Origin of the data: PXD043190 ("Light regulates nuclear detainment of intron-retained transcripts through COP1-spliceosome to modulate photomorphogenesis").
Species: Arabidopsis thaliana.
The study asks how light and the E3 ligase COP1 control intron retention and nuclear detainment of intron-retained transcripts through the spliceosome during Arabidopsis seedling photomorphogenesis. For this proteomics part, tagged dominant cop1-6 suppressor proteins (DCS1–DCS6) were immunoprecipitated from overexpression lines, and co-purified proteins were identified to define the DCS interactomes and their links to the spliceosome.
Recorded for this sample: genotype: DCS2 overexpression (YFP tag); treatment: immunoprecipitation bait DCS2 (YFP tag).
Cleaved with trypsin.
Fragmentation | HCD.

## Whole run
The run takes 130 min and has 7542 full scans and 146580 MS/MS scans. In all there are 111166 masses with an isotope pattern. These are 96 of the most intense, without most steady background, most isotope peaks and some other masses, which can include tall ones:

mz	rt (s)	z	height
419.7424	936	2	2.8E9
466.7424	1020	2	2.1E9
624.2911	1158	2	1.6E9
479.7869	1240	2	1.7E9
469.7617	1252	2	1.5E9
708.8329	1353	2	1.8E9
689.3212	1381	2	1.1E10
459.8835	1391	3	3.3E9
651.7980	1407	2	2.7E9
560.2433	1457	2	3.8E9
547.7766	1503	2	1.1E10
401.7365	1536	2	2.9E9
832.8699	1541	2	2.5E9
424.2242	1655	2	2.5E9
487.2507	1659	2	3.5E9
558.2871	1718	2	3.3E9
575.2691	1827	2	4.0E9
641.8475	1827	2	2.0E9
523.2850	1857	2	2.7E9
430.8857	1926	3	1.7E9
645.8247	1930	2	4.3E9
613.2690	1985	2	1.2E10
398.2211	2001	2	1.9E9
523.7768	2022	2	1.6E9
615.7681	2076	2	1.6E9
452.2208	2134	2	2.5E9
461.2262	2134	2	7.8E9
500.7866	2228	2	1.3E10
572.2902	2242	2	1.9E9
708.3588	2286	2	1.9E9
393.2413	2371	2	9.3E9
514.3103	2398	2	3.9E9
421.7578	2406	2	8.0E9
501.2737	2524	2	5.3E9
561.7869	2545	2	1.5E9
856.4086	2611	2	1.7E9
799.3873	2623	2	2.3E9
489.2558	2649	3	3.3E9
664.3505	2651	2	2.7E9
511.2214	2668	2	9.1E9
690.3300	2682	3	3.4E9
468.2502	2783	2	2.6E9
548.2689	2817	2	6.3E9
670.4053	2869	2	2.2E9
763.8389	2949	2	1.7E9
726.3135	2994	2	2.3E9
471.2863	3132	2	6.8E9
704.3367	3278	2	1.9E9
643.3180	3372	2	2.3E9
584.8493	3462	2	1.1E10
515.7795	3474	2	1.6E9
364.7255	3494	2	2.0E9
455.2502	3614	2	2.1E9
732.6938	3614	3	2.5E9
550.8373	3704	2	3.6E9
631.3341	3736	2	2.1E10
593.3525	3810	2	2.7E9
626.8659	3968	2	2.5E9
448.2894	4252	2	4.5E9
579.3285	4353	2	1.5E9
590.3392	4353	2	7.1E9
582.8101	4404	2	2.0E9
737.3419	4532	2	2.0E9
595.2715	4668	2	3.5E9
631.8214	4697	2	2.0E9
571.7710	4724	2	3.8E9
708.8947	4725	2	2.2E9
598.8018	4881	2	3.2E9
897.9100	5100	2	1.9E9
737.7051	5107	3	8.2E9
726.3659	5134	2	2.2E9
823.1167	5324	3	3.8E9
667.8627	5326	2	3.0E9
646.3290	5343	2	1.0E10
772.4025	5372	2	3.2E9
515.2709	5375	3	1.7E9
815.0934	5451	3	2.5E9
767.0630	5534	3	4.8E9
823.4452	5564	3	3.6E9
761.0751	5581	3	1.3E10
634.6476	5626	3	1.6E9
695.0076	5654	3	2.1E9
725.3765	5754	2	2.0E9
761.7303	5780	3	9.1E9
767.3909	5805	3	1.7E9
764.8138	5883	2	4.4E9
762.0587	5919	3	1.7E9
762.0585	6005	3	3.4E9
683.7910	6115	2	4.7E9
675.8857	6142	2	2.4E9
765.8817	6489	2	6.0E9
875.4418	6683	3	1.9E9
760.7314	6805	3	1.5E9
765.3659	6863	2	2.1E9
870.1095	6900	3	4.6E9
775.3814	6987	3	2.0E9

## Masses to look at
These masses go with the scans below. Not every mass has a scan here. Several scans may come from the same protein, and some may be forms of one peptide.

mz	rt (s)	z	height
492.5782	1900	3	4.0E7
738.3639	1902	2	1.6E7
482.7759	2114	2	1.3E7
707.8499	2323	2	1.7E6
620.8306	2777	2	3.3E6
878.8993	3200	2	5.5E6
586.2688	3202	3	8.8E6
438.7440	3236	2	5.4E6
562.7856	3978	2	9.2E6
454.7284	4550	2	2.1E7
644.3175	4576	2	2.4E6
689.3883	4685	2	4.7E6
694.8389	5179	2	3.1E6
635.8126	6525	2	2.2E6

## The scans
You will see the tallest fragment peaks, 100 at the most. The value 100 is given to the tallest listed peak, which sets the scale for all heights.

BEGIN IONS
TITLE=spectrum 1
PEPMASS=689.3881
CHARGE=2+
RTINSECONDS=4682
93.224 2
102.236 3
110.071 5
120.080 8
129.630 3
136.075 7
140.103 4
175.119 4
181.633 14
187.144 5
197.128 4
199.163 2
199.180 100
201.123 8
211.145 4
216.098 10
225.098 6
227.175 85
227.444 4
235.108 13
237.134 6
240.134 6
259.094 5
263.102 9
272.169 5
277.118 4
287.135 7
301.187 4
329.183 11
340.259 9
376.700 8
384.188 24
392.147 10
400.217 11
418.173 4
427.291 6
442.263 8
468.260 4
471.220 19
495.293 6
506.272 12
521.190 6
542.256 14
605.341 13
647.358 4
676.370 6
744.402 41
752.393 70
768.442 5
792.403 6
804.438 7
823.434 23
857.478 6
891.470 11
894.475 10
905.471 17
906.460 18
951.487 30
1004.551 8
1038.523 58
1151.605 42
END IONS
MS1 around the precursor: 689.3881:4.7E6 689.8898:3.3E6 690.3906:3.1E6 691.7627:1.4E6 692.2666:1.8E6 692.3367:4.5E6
Ranking:
1. IILSGAAPLASHVE (confidence 0.99)
Assigned peaks: y3 = 384.188; y4 = 471.220; y5 = 542.256; y7 = 752.393; y7 2+ = 376.700; y8 = 823.434; y9 = 894.475; y10 = 951.487; y11 = 1038.523; y12 = 1151.605; b2 = 227.175; b3 = 340.259; b4 = 427.291; a2 = 199.180; internal LS = 201.123; internal PL = 211.145; internal SGA = 216.098; internal SH = 225.098; internal HV = 237.134; internal AAP = 240.134; internal SGAA = 287.135; internal LSGA = 329.183; internal PLASH = 506.272; internal PLASHV = 605.341; Imm-H = 110.071

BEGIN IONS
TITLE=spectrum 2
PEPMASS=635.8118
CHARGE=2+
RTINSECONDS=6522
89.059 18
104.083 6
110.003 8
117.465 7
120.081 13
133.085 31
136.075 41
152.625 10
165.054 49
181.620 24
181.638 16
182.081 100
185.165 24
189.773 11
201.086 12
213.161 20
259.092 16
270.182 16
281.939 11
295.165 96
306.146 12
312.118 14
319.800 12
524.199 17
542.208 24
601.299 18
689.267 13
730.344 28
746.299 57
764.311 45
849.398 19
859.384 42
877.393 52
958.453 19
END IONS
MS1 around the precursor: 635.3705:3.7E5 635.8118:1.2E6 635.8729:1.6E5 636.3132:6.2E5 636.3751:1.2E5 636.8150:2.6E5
Ranking:
1. EEAETFGLVIY (confidence 0.99)
Assigned peaks: y1 = 182.081; y2 = 295.165; b2 = 259.092; b7 = 764.311; b8 = 877.393; b3-H2O = 312.118; b5-H2O = 542.208; b7-H2O = 746.299; b8-H2O = 859.384; b9-H2O = 958.453; a8 = 849.398; internal LV-CO = 185.165; internal EA = 201.086; internal LV = 213.161; internal GLV = 270.182; internal TFG = 306.146; Imm-F = 120.081; Imm-Y = 136.075

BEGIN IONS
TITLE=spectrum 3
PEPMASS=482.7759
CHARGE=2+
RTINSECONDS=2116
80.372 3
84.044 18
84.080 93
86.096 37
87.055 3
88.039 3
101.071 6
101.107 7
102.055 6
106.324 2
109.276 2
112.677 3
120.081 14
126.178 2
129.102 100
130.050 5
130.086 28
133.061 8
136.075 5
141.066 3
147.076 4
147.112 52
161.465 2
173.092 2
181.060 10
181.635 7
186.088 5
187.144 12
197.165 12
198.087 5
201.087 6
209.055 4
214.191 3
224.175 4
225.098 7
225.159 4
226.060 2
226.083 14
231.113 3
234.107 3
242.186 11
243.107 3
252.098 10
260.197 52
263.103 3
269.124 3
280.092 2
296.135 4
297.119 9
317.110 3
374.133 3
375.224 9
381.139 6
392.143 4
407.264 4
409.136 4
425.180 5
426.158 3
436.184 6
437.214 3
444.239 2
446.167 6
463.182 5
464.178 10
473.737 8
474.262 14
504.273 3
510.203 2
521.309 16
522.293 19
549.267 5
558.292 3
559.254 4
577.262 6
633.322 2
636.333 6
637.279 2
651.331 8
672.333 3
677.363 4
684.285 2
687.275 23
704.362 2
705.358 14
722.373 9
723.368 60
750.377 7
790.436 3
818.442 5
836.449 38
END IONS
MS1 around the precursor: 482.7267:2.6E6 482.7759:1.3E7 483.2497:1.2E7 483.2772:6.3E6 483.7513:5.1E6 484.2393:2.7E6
Ranking:
1. KLSDGGFLK (confidence 0.99)
Assigned peaks: y1 = 147.112; y2 = 260.197; y3 = 407.264; y5 = 521.309; y6 = 636.333; y7 = 723.368; y8 = 836.449; b2 = 242.186; b4 = 444.239; b6 = 558.292; b7 = 705.358; b8 = 818.442; y1-H2O = 129.102; y1-NH3 = 130.086; b2-H2O = 224.175; b2-NH3 = 225.159; a1 = 101.107; a2 = 214.191; a7 = 677.363; parent-NH3 2+ = 474.262; internal SDGG = 317.110; Imm-K-NH3 = 84.080; Imm-L/I = 86.096; Imm-D = 88.039; Imm-F = 120.081

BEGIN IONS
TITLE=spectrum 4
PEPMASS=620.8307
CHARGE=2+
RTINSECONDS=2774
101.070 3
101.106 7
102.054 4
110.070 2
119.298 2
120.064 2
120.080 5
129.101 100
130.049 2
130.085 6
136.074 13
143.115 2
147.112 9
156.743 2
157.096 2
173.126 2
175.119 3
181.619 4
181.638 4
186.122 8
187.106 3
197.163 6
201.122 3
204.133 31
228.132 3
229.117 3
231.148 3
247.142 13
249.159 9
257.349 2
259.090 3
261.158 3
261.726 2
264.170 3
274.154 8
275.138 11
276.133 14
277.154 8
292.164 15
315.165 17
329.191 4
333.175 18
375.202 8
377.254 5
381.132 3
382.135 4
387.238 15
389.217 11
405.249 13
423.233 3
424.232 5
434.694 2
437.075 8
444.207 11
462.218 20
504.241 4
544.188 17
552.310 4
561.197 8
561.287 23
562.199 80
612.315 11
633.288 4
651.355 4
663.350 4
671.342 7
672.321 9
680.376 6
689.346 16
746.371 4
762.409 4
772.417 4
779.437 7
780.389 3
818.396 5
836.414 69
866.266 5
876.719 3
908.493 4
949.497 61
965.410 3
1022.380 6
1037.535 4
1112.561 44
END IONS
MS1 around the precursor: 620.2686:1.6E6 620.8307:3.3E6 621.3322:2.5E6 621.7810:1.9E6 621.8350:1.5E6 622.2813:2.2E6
Ranking:
1. KYIFQVEEGK (confidence 0.99)
Assigned peaks: y1 = 147.112; y2 = 204.133; y3 = 333.175; y4 = 462.218; y5 = 561.287; y6 = 689.346; y7 = 836.414; y8 = 949.497; y9 = 1112.561; b2 = 292.164; b3 = 405.249; b4 = 552.310; b5 = 680.376; b6 = 779.437; b7 = 908.493; b8 = 1037.535; y1-H2O = 129.101; y1-NH3 = 130.085; y2-H2O = 186.122; y2-NH3 = 187.106; y3-H2O = 315.165; y4-H2O = 444.207; y6-H2O = 671.342; y6-NH3 = 672.321; y7-H2O = 818.396; b2-H2O = 274.154; b2-NH3 = 275.138; b3-H2O = 387.238; b5-NH3 = 663.350; b6-NH3 = 762.409; a1 = 101.106; a2 = 264.170; a3 = 377.254; parent-NH3 2+ = 612.315; internal VE-CO = 201.122; internal QV = 228.132; internal VE = 229.117; internal YI-CO = 249.159; internal EE = 259.090; internal IF = 261.158; internal FQ = 276.133; internal YI = 277.154; internal FQV = 375.202; internal IFQ = 389.217; internal FQVE = 504.241; Imm-Q = 101.070; Imm-E = 102.054; Imm-F = 120.080; Imm-Y = 136.074

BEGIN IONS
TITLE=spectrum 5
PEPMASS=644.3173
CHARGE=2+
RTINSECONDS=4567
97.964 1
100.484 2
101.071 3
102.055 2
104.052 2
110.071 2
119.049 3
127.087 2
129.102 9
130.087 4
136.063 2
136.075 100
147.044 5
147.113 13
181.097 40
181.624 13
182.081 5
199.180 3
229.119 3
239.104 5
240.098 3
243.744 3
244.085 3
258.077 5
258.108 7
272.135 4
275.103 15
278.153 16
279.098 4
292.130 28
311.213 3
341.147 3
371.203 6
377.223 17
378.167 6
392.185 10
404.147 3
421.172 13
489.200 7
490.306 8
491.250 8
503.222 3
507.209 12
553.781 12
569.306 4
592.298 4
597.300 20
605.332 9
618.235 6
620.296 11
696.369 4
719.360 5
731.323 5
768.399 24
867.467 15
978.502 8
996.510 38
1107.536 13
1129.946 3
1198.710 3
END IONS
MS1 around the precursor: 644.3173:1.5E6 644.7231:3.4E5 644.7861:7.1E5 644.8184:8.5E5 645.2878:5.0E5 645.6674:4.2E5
Ranking:
1. YQEVYDIVMK (confidence 0.99)
Assigned peaks: y1 = 147.113; y2 = 278.153; y3 = 377.223; y4 = 490.306; y5 = 605.332; y6 = 768.399; y7 = 867.467; y8 = 996.510; b2 = 292.130; b3 = 421.172; y1-H2O = 129.102; y1-NH3 = 130.087; y8-H2O = 978.502; y9-NH3 = 1107.536; y9-H2O 2+ = 553.781; b2-NH3 = 275.103; b3-NH3 = 404.147; b4-NH3 = 503.222; internal EV = 229.119; internal QE-H2O = 240.098; internal QE = 258.108; internal YD = 279.098; internal VYD = 378.167; internal EVY = 392.185; internal VYDI = 491.250; internal EVYD = 507.209; Imm-Q = 101.071; Imm-E = 102.055; Imm-M = 104.052; Imm-Y = 136.075

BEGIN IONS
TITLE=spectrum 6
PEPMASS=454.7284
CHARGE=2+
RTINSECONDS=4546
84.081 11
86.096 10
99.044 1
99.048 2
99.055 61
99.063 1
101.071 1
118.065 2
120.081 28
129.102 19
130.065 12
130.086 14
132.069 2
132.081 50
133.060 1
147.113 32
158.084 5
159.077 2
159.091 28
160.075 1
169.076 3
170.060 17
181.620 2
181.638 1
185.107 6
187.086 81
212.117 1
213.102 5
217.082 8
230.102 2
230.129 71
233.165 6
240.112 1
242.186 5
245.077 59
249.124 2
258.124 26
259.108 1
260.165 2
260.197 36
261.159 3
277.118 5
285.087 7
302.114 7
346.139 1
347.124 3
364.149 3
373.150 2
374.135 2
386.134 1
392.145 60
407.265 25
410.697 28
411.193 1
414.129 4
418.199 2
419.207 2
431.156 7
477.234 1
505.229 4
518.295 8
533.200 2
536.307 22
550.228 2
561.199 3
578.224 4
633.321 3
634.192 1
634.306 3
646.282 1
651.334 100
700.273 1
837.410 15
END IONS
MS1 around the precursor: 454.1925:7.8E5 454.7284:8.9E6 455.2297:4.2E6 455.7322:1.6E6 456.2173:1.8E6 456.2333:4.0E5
Ranking:
1. AWDEFLK (confidence 0.99)
Assigned peaks: y1 = 147.113; y2 = 260.197; y3 = 407.265; y4 = 536.307; y5 = 651.334; y6 = 837.410; y6 2+ = 419.207; b2 = 258.124; b3 = 373.150; y1-H2O = 129.102; y1-NH3 = 130.086; y2-H2O = 242.186; y4-H2O = 518.295; y5-H2O = 633.321; y5-NH3 = 634.306; y6-NH3 2+ = 410.697; b2-H2O = 240.112; a2 = 230.129; internal DE-CO = 217.082; internal FL-CO = 233.165; internal DE = 245.077; internal EF-CO = 249.124; internal EF-H2O = 259.108; internal FL = 261.159; internal EF = 277.118; internal WD = 302.114; internal DEF-H2O = 374.135; internal DEF = 392.145; internal WDE = 431.156; internal DEFL = 505.229; internal WDEF = 578.224; Imm-K-NH3 = 84.081; Imm-L/I = 86.096; Imm-F = 120.081; Imm-W = 159.091

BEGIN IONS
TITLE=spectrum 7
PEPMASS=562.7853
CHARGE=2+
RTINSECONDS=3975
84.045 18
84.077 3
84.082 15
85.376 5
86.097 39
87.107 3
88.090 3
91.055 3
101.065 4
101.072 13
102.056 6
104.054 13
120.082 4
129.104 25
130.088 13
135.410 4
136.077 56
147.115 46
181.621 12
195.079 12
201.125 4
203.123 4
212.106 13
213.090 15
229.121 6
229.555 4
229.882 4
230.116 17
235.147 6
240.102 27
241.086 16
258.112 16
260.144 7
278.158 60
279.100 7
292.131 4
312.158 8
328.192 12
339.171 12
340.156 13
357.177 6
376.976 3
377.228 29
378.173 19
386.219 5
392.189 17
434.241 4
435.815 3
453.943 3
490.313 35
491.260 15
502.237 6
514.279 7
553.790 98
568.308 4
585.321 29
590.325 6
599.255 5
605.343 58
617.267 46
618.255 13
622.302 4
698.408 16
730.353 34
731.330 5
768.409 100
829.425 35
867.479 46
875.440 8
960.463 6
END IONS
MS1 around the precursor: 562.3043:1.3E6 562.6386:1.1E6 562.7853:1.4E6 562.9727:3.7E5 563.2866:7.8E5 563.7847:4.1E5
Against scan 5, this peptide measures about 163.06 Da lighter. Recurring here: that scan's y1, y2, y3, y4, y5, y6 and y7. Moved by the same mass: scan 5's b3 to 258.112 (b2 here).
Ranking:
1. QEVYDIVMK (confidence 0.99)
Assigned peaks: y1 = 147.115; y2 = 278.158; y3 = 377.228; y4 = 490.313; y5 = 605.343; y6 = 768.409; y7 = 867.479; y7 2+ = 434.241; b2 = 258.112; y1-H2O = 129.104; y1-NH3 = 130.088; y2-H2O = 260.144; b2-H2O = 240.102; b2-NH3 = 241.086; b3-H2O = 339.171; b3-NH3 = 340.156; b4-H2O = 502.237; b5-H2O = 617.267; b5-NH3 = 618.255; b6-H2O = 730.353; b6-NH3 = 731.330; b7-H2O = 829.425; b8-H2O = 960.463; a1 = 101.072; a2 = 230.116; parent-H2O 2+ = 553.790; internal EV-CO = 201.125; internal EV = 229.121; internal YD = 279.100; internal DIV = 328.192; internal VYD = 378.173; internal EVY = 392.189; internal VYDI = 491.260; Imm-E-H2O = 84.045; Imm-K-NH3 = 84.082; Imm-L/I = 86.097; Imm-E = 102.056; Imm-M = 104.054; Imm-Y = 136.077

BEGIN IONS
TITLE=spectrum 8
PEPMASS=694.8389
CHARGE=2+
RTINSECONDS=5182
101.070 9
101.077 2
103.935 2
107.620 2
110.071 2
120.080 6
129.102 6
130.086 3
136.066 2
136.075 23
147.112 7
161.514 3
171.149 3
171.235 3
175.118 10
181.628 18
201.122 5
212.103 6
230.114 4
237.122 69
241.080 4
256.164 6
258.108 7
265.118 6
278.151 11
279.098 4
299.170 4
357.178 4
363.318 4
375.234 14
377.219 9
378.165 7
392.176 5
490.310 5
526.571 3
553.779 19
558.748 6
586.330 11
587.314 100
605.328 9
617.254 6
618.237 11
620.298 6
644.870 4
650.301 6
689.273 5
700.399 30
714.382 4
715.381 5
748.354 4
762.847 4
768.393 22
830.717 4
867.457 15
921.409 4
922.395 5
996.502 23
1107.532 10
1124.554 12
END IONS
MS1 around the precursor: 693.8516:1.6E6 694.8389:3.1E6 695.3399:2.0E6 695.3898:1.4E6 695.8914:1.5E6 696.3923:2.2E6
Relative to scan 5, this peptide measures about 101.04 Da heavier. Shared peaks include that scan's y1, y2, y3, y5, y6, y7 and y8.
Ranking:
1. TYQEVYDIVMK (confidence 0.99)
Assigned peaks: y1 = 147.112; y2 = 278.151; y3 = 377.219; y5 = 605.328; y6 = 768.393; y7 = 867.457; y8 = 996.502; y9 = 1124.554; b2 = 265.118; y1-H2O = 129.102; y1-NH3 = 130.086; y5-H2O = 587.314; y9-NH3 = 1107.532; y9-H2O 2+ = 553.779; a2 = 237.122; internal QE = 258.108; internal YD = 279.098; internal VYD = 378.165; internal EVY = 392.176; Imm-Q = 101.070; Imm-Y = 136.075

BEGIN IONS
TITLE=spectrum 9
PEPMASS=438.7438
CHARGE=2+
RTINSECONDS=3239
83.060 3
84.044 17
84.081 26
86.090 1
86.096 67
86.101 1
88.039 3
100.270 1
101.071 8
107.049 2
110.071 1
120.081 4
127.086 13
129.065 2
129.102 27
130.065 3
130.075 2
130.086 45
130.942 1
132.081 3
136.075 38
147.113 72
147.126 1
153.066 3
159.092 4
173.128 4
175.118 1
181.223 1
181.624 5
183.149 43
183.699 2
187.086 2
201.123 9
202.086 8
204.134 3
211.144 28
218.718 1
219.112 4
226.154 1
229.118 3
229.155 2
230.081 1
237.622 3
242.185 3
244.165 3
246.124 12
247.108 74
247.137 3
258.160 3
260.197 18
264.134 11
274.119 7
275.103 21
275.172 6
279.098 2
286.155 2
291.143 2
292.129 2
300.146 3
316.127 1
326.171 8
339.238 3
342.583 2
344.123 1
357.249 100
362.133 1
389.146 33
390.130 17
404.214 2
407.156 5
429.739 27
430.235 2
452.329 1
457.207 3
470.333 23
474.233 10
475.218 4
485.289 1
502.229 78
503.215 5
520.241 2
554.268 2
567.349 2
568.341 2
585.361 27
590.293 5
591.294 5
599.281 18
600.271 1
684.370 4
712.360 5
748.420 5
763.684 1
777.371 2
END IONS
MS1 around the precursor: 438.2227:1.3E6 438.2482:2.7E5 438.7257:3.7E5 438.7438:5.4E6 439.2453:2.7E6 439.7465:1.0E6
Ranking:
1. QYDLPIK (confidence 0.99)
Assigned peaks: y1 = 147.113; y2 = 260.197; y3 = 357.249; y4 = 470.333; y5 = 585.361; y6 = 748.420; b2 = 292.129; b3 = 407.156; b4 = 520.241; y1-H2O = 129.102; y1-NH3 = 130.086; y2-H2O = 242.185; y3-H2O = 339.238; y5-H2O = 567.349; b2-H2O = 274.119; b2-NH3 = 275.103; b3-H2O = 389.146; b3-NH3 = 390.130; b4-H2O = 502.229; b4-NH3 = 503.215; b5-H2O = 599.281; b5-NH3 = 600.271; b6-H2O = 712.360; a1 = 101.071; a2 = 264.134; parent-H2O 2+ = 429.739; parent-NH3 2+ = 430.235; internal LP-CO = 183.149; internal DL-CO = 201.123; internal LP = 211.144; internal DL = 229.118; internal YD = 279.098; internal DLP = 326.171; Imm-Q-NH3 = 84.044; Imm-K-NH3 = 84.081; Imm-L/I = 86.096; Imm-D = 88.039; Imm-Y = 136.075

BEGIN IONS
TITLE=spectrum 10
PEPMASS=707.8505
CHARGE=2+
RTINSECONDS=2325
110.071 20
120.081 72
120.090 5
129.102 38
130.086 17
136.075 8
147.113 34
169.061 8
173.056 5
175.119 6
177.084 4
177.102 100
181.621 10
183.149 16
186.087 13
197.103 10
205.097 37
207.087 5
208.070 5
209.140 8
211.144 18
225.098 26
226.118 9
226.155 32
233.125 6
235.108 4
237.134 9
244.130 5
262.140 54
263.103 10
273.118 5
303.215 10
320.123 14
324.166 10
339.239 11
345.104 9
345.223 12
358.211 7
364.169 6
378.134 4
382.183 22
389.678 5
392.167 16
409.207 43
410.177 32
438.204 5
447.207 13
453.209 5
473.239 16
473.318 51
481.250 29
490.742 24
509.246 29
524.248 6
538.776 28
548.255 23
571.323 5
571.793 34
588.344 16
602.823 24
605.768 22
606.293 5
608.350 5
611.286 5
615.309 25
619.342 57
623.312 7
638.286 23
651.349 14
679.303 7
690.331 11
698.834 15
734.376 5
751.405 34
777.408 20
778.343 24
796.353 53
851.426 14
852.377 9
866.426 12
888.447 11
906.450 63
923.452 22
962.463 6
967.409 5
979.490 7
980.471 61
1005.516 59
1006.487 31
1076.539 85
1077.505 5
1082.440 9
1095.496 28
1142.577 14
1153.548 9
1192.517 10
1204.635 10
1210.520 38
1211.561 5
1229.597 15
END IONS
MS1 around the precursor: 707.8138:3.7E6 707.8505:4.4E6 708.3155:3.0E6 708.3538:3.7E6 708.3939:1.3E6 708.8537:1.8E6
Ranking:
1. GQSHVEASPLFDK (confidence 0.99)
Assigned peaks: y1 = 147.113; y2 = 262.140; y3 = 409.207; y5 = 619.342; y7 = 777.408; y8 = 906.450; y9 = 1005.516; y10 = 1142.577; y10 2+ = 571.793; y11 = 1229.597; y11 2+ = 615.309; b2 = 186.087; b3 = 273.118; b4 = 410.177; b5 = 509.246; b6 = 638.286; b8 = 796.353; b9 2+ = 447.207; b10 = 1006.487; b11 = 1153.548; y1-H2O = 129.102; y1-NH3 = 130.086; y2-H2O = 244.130; y8-H2O = 888.447; y11-H2O 2+ = 606.293; b2-NH3 = 169.061; b4-H2O = 392.167; b8-H2O = 778.343; b8-H2O 2+ = 389.678; b9-H2O 2+ = 438.204; a4 = 382.183; a5 = 481.250; parent-H2O 2+ = 698.834; internal PL-CO = 183.149; internal SH-CO = 197.103; internal SH-H2O = 207.087; internal HV-CO = 209.140; internal PL = 211.144; internal SH = 225.098; internal FD-CO = 235.108; internal HV = 237.134; internal FD = 263.103; internal SHV = 324.166; internal PLF = 358.211; internal SHVE = 453.209; internal PLFD = 473.239; Imm-H = 110.071; Imm-F = 120.081

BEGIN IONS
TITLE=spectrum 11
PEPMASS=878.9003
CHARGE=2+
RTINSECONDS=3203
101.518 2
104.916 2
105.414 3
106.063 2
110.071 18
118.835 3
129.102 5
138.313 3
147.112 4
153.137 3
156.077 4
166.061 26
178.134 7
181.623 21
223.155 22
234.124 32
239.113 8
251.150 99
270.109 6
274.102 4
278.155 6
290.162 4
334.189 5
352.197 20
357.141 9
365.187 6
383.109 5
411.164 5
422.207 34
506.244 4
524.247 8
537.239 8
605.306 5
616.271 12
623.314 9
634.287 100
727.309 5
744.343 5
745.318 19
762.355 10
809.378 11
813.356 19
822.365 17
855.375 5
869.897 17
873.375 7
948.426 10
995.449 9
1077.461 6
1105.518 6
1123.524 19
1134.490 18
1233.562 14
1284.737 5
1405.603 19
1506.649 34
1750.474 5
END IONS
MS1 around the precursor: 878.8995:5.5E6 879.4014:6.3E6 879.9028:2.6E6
Ranking:
1. LHTGDVGEWQPDGSMK (confidence 0.99)
Assigned peaks: y1 = 147.112; y2 = 278.155; y3 = 365.187; y4 = 422.207; y5 = 537.239; y6 = 634.287; y7 = 762.355; y8 = 948.426; y9 = 1077.461; y10 = 1134.490; y11 = 1233.562; y13 = 1405.603; y14 = 1506.649; y15 2+ = 822.365; b2 = 251.150; b3 = 352.197; b5 = 524.247; b6 = 623.314; b8 = 809.378; b9 = 995.449; b10 = 1123.524; y1-H2O = 129.102; y6-H2O = 616.271; y7-H2O = 744.343; y7-NH3 = 745.318; y15-H2O 2+ = 813.356; b3-H2O = 334.189; b5-H2O = 506.244; b6-H2O = 605.306; b10-H2O = 1105.518; a2 = 223.155; parent-H2O 2+ = 869.897; internal HT = 239.113; internal PDG = 270.109; internal TGD = 274.102; internal PDGS = 357.141; internal HTGD = 411.164; Imm-H = 110.071

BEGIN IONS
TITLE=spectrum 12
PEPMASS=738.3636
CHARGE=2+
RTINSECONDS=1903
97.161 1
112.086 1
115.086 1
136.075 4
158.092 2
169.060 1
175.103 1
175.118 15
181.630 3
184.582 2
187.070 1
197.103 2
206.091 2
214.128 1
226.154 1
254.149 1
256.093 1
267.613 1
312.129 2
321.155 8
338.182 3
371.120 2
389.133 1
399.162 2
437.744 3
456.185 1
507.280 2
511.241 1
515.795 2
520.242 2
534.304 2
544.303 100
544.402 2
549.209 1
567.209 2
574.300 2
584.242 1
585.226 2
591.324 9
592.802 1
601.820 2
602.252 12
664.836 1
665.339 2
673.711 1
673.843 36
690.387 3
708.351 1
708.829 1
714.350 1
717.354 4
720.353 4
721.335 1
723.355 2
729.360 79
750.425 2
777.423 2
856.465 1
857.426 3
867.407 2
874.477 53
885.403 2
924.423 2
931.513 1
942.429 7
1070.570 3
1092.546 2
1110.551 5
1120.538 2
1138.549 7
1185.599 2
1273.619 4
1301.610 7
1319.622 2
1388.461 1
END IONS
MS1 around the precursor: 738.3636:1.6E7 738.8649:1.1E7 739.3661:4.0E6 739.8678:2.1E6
Ranking:
1. EGSDGRPSVGPVYR (confidence 0.99)
Assigned peaks: y1 = 175.118; y2 = 338.182; y4 = 534.304; y5 = 591.324; y6 = 690.387; y7 = 777.423; y8 = 874.477; y8 2+ = 437.744; y9 2+ = 515.795; y10 2+ = 544.303; y11 2+ = 601.820; y13 2+ = 673.843; b2 = 187.070; b4 = 389.133; b6 = 602.252; b9 = 885.403; b10 = 942.429; b11 2+ = 520.242; b12 = 1138.549; b13 = 1301.610; y1-NH3 = 158.092; y2-NH3 = 321.155; y5-NH3 = 574.300; y8-H2O = 856.465; y9-NH3 2+ = 507.280; y10-NH3 = 1070.570; y11-NH3 = 1185.599; y11-H2O 2+ = 592.802; y13-H2O 2+ = 664.836; y13-NH3 2+ = 665.339; b2-H2O = 169.060; b3-H2O = 256.093; b4-H2O = 371.120; b6-H2O = 584.242; b6-NH3 = 585.226; b9-H2O = 867.407; b10-H2O = 924.423; b11-H2O 2+ = 511.241; b12-H2O = 1120.538; a12 = 1110.551; a13 = 1273.619; parent-H2O 2+ = 729.360; internal GR = 214.128; internal VGP = 254.149; Imm-R-NH3 = 112.086; Imm-Y = 136.075

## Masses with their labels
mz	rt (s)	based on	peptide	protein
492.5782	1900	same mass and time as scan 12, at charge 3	EGSDGRPSVGPVYR	LACS4
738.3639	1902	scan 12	EGSDGRPSVGPVYR	LACS4
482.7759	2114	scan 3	KLSDGGFLK	LACS4
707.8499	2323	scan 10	GQSHVEASPLFDK	LACS4
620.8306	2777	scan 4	KYIFQVEEGK	LACS4
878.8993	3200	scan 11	LHTGDVGEWQPDGSMK	LACS4
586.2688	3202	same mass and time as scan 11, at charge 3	LHTGDVGEWQPDGSMK	LACS4
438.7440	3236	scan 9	QYDLPIK	LACS4
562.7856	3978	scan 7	QEVYDIVMK	LACS4
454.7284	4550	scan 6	AWDEFLK	LACS4
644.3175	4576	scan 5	YQEVYDIVMK	LACS4
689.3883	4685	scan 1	IILSGAAPLASHVE	LACS4
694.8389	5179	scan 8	TYQEVYDIVMK	LACS4
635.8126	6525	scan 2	EEAETFGLVIY	LACS4

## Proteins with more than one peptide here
- Scans 1, 2, 3, 4, 5, 6, 7, 8, 9, 10, 11 and 12: 12 peptides of Long chain acyl-CoA synthetase 4 (LACS4, Q9T0A0). These scans cover residues 6-29, 81-91, 191-208, 214-220, 336-344, 362-374, 390-403 and 498-513 of its 666 residues.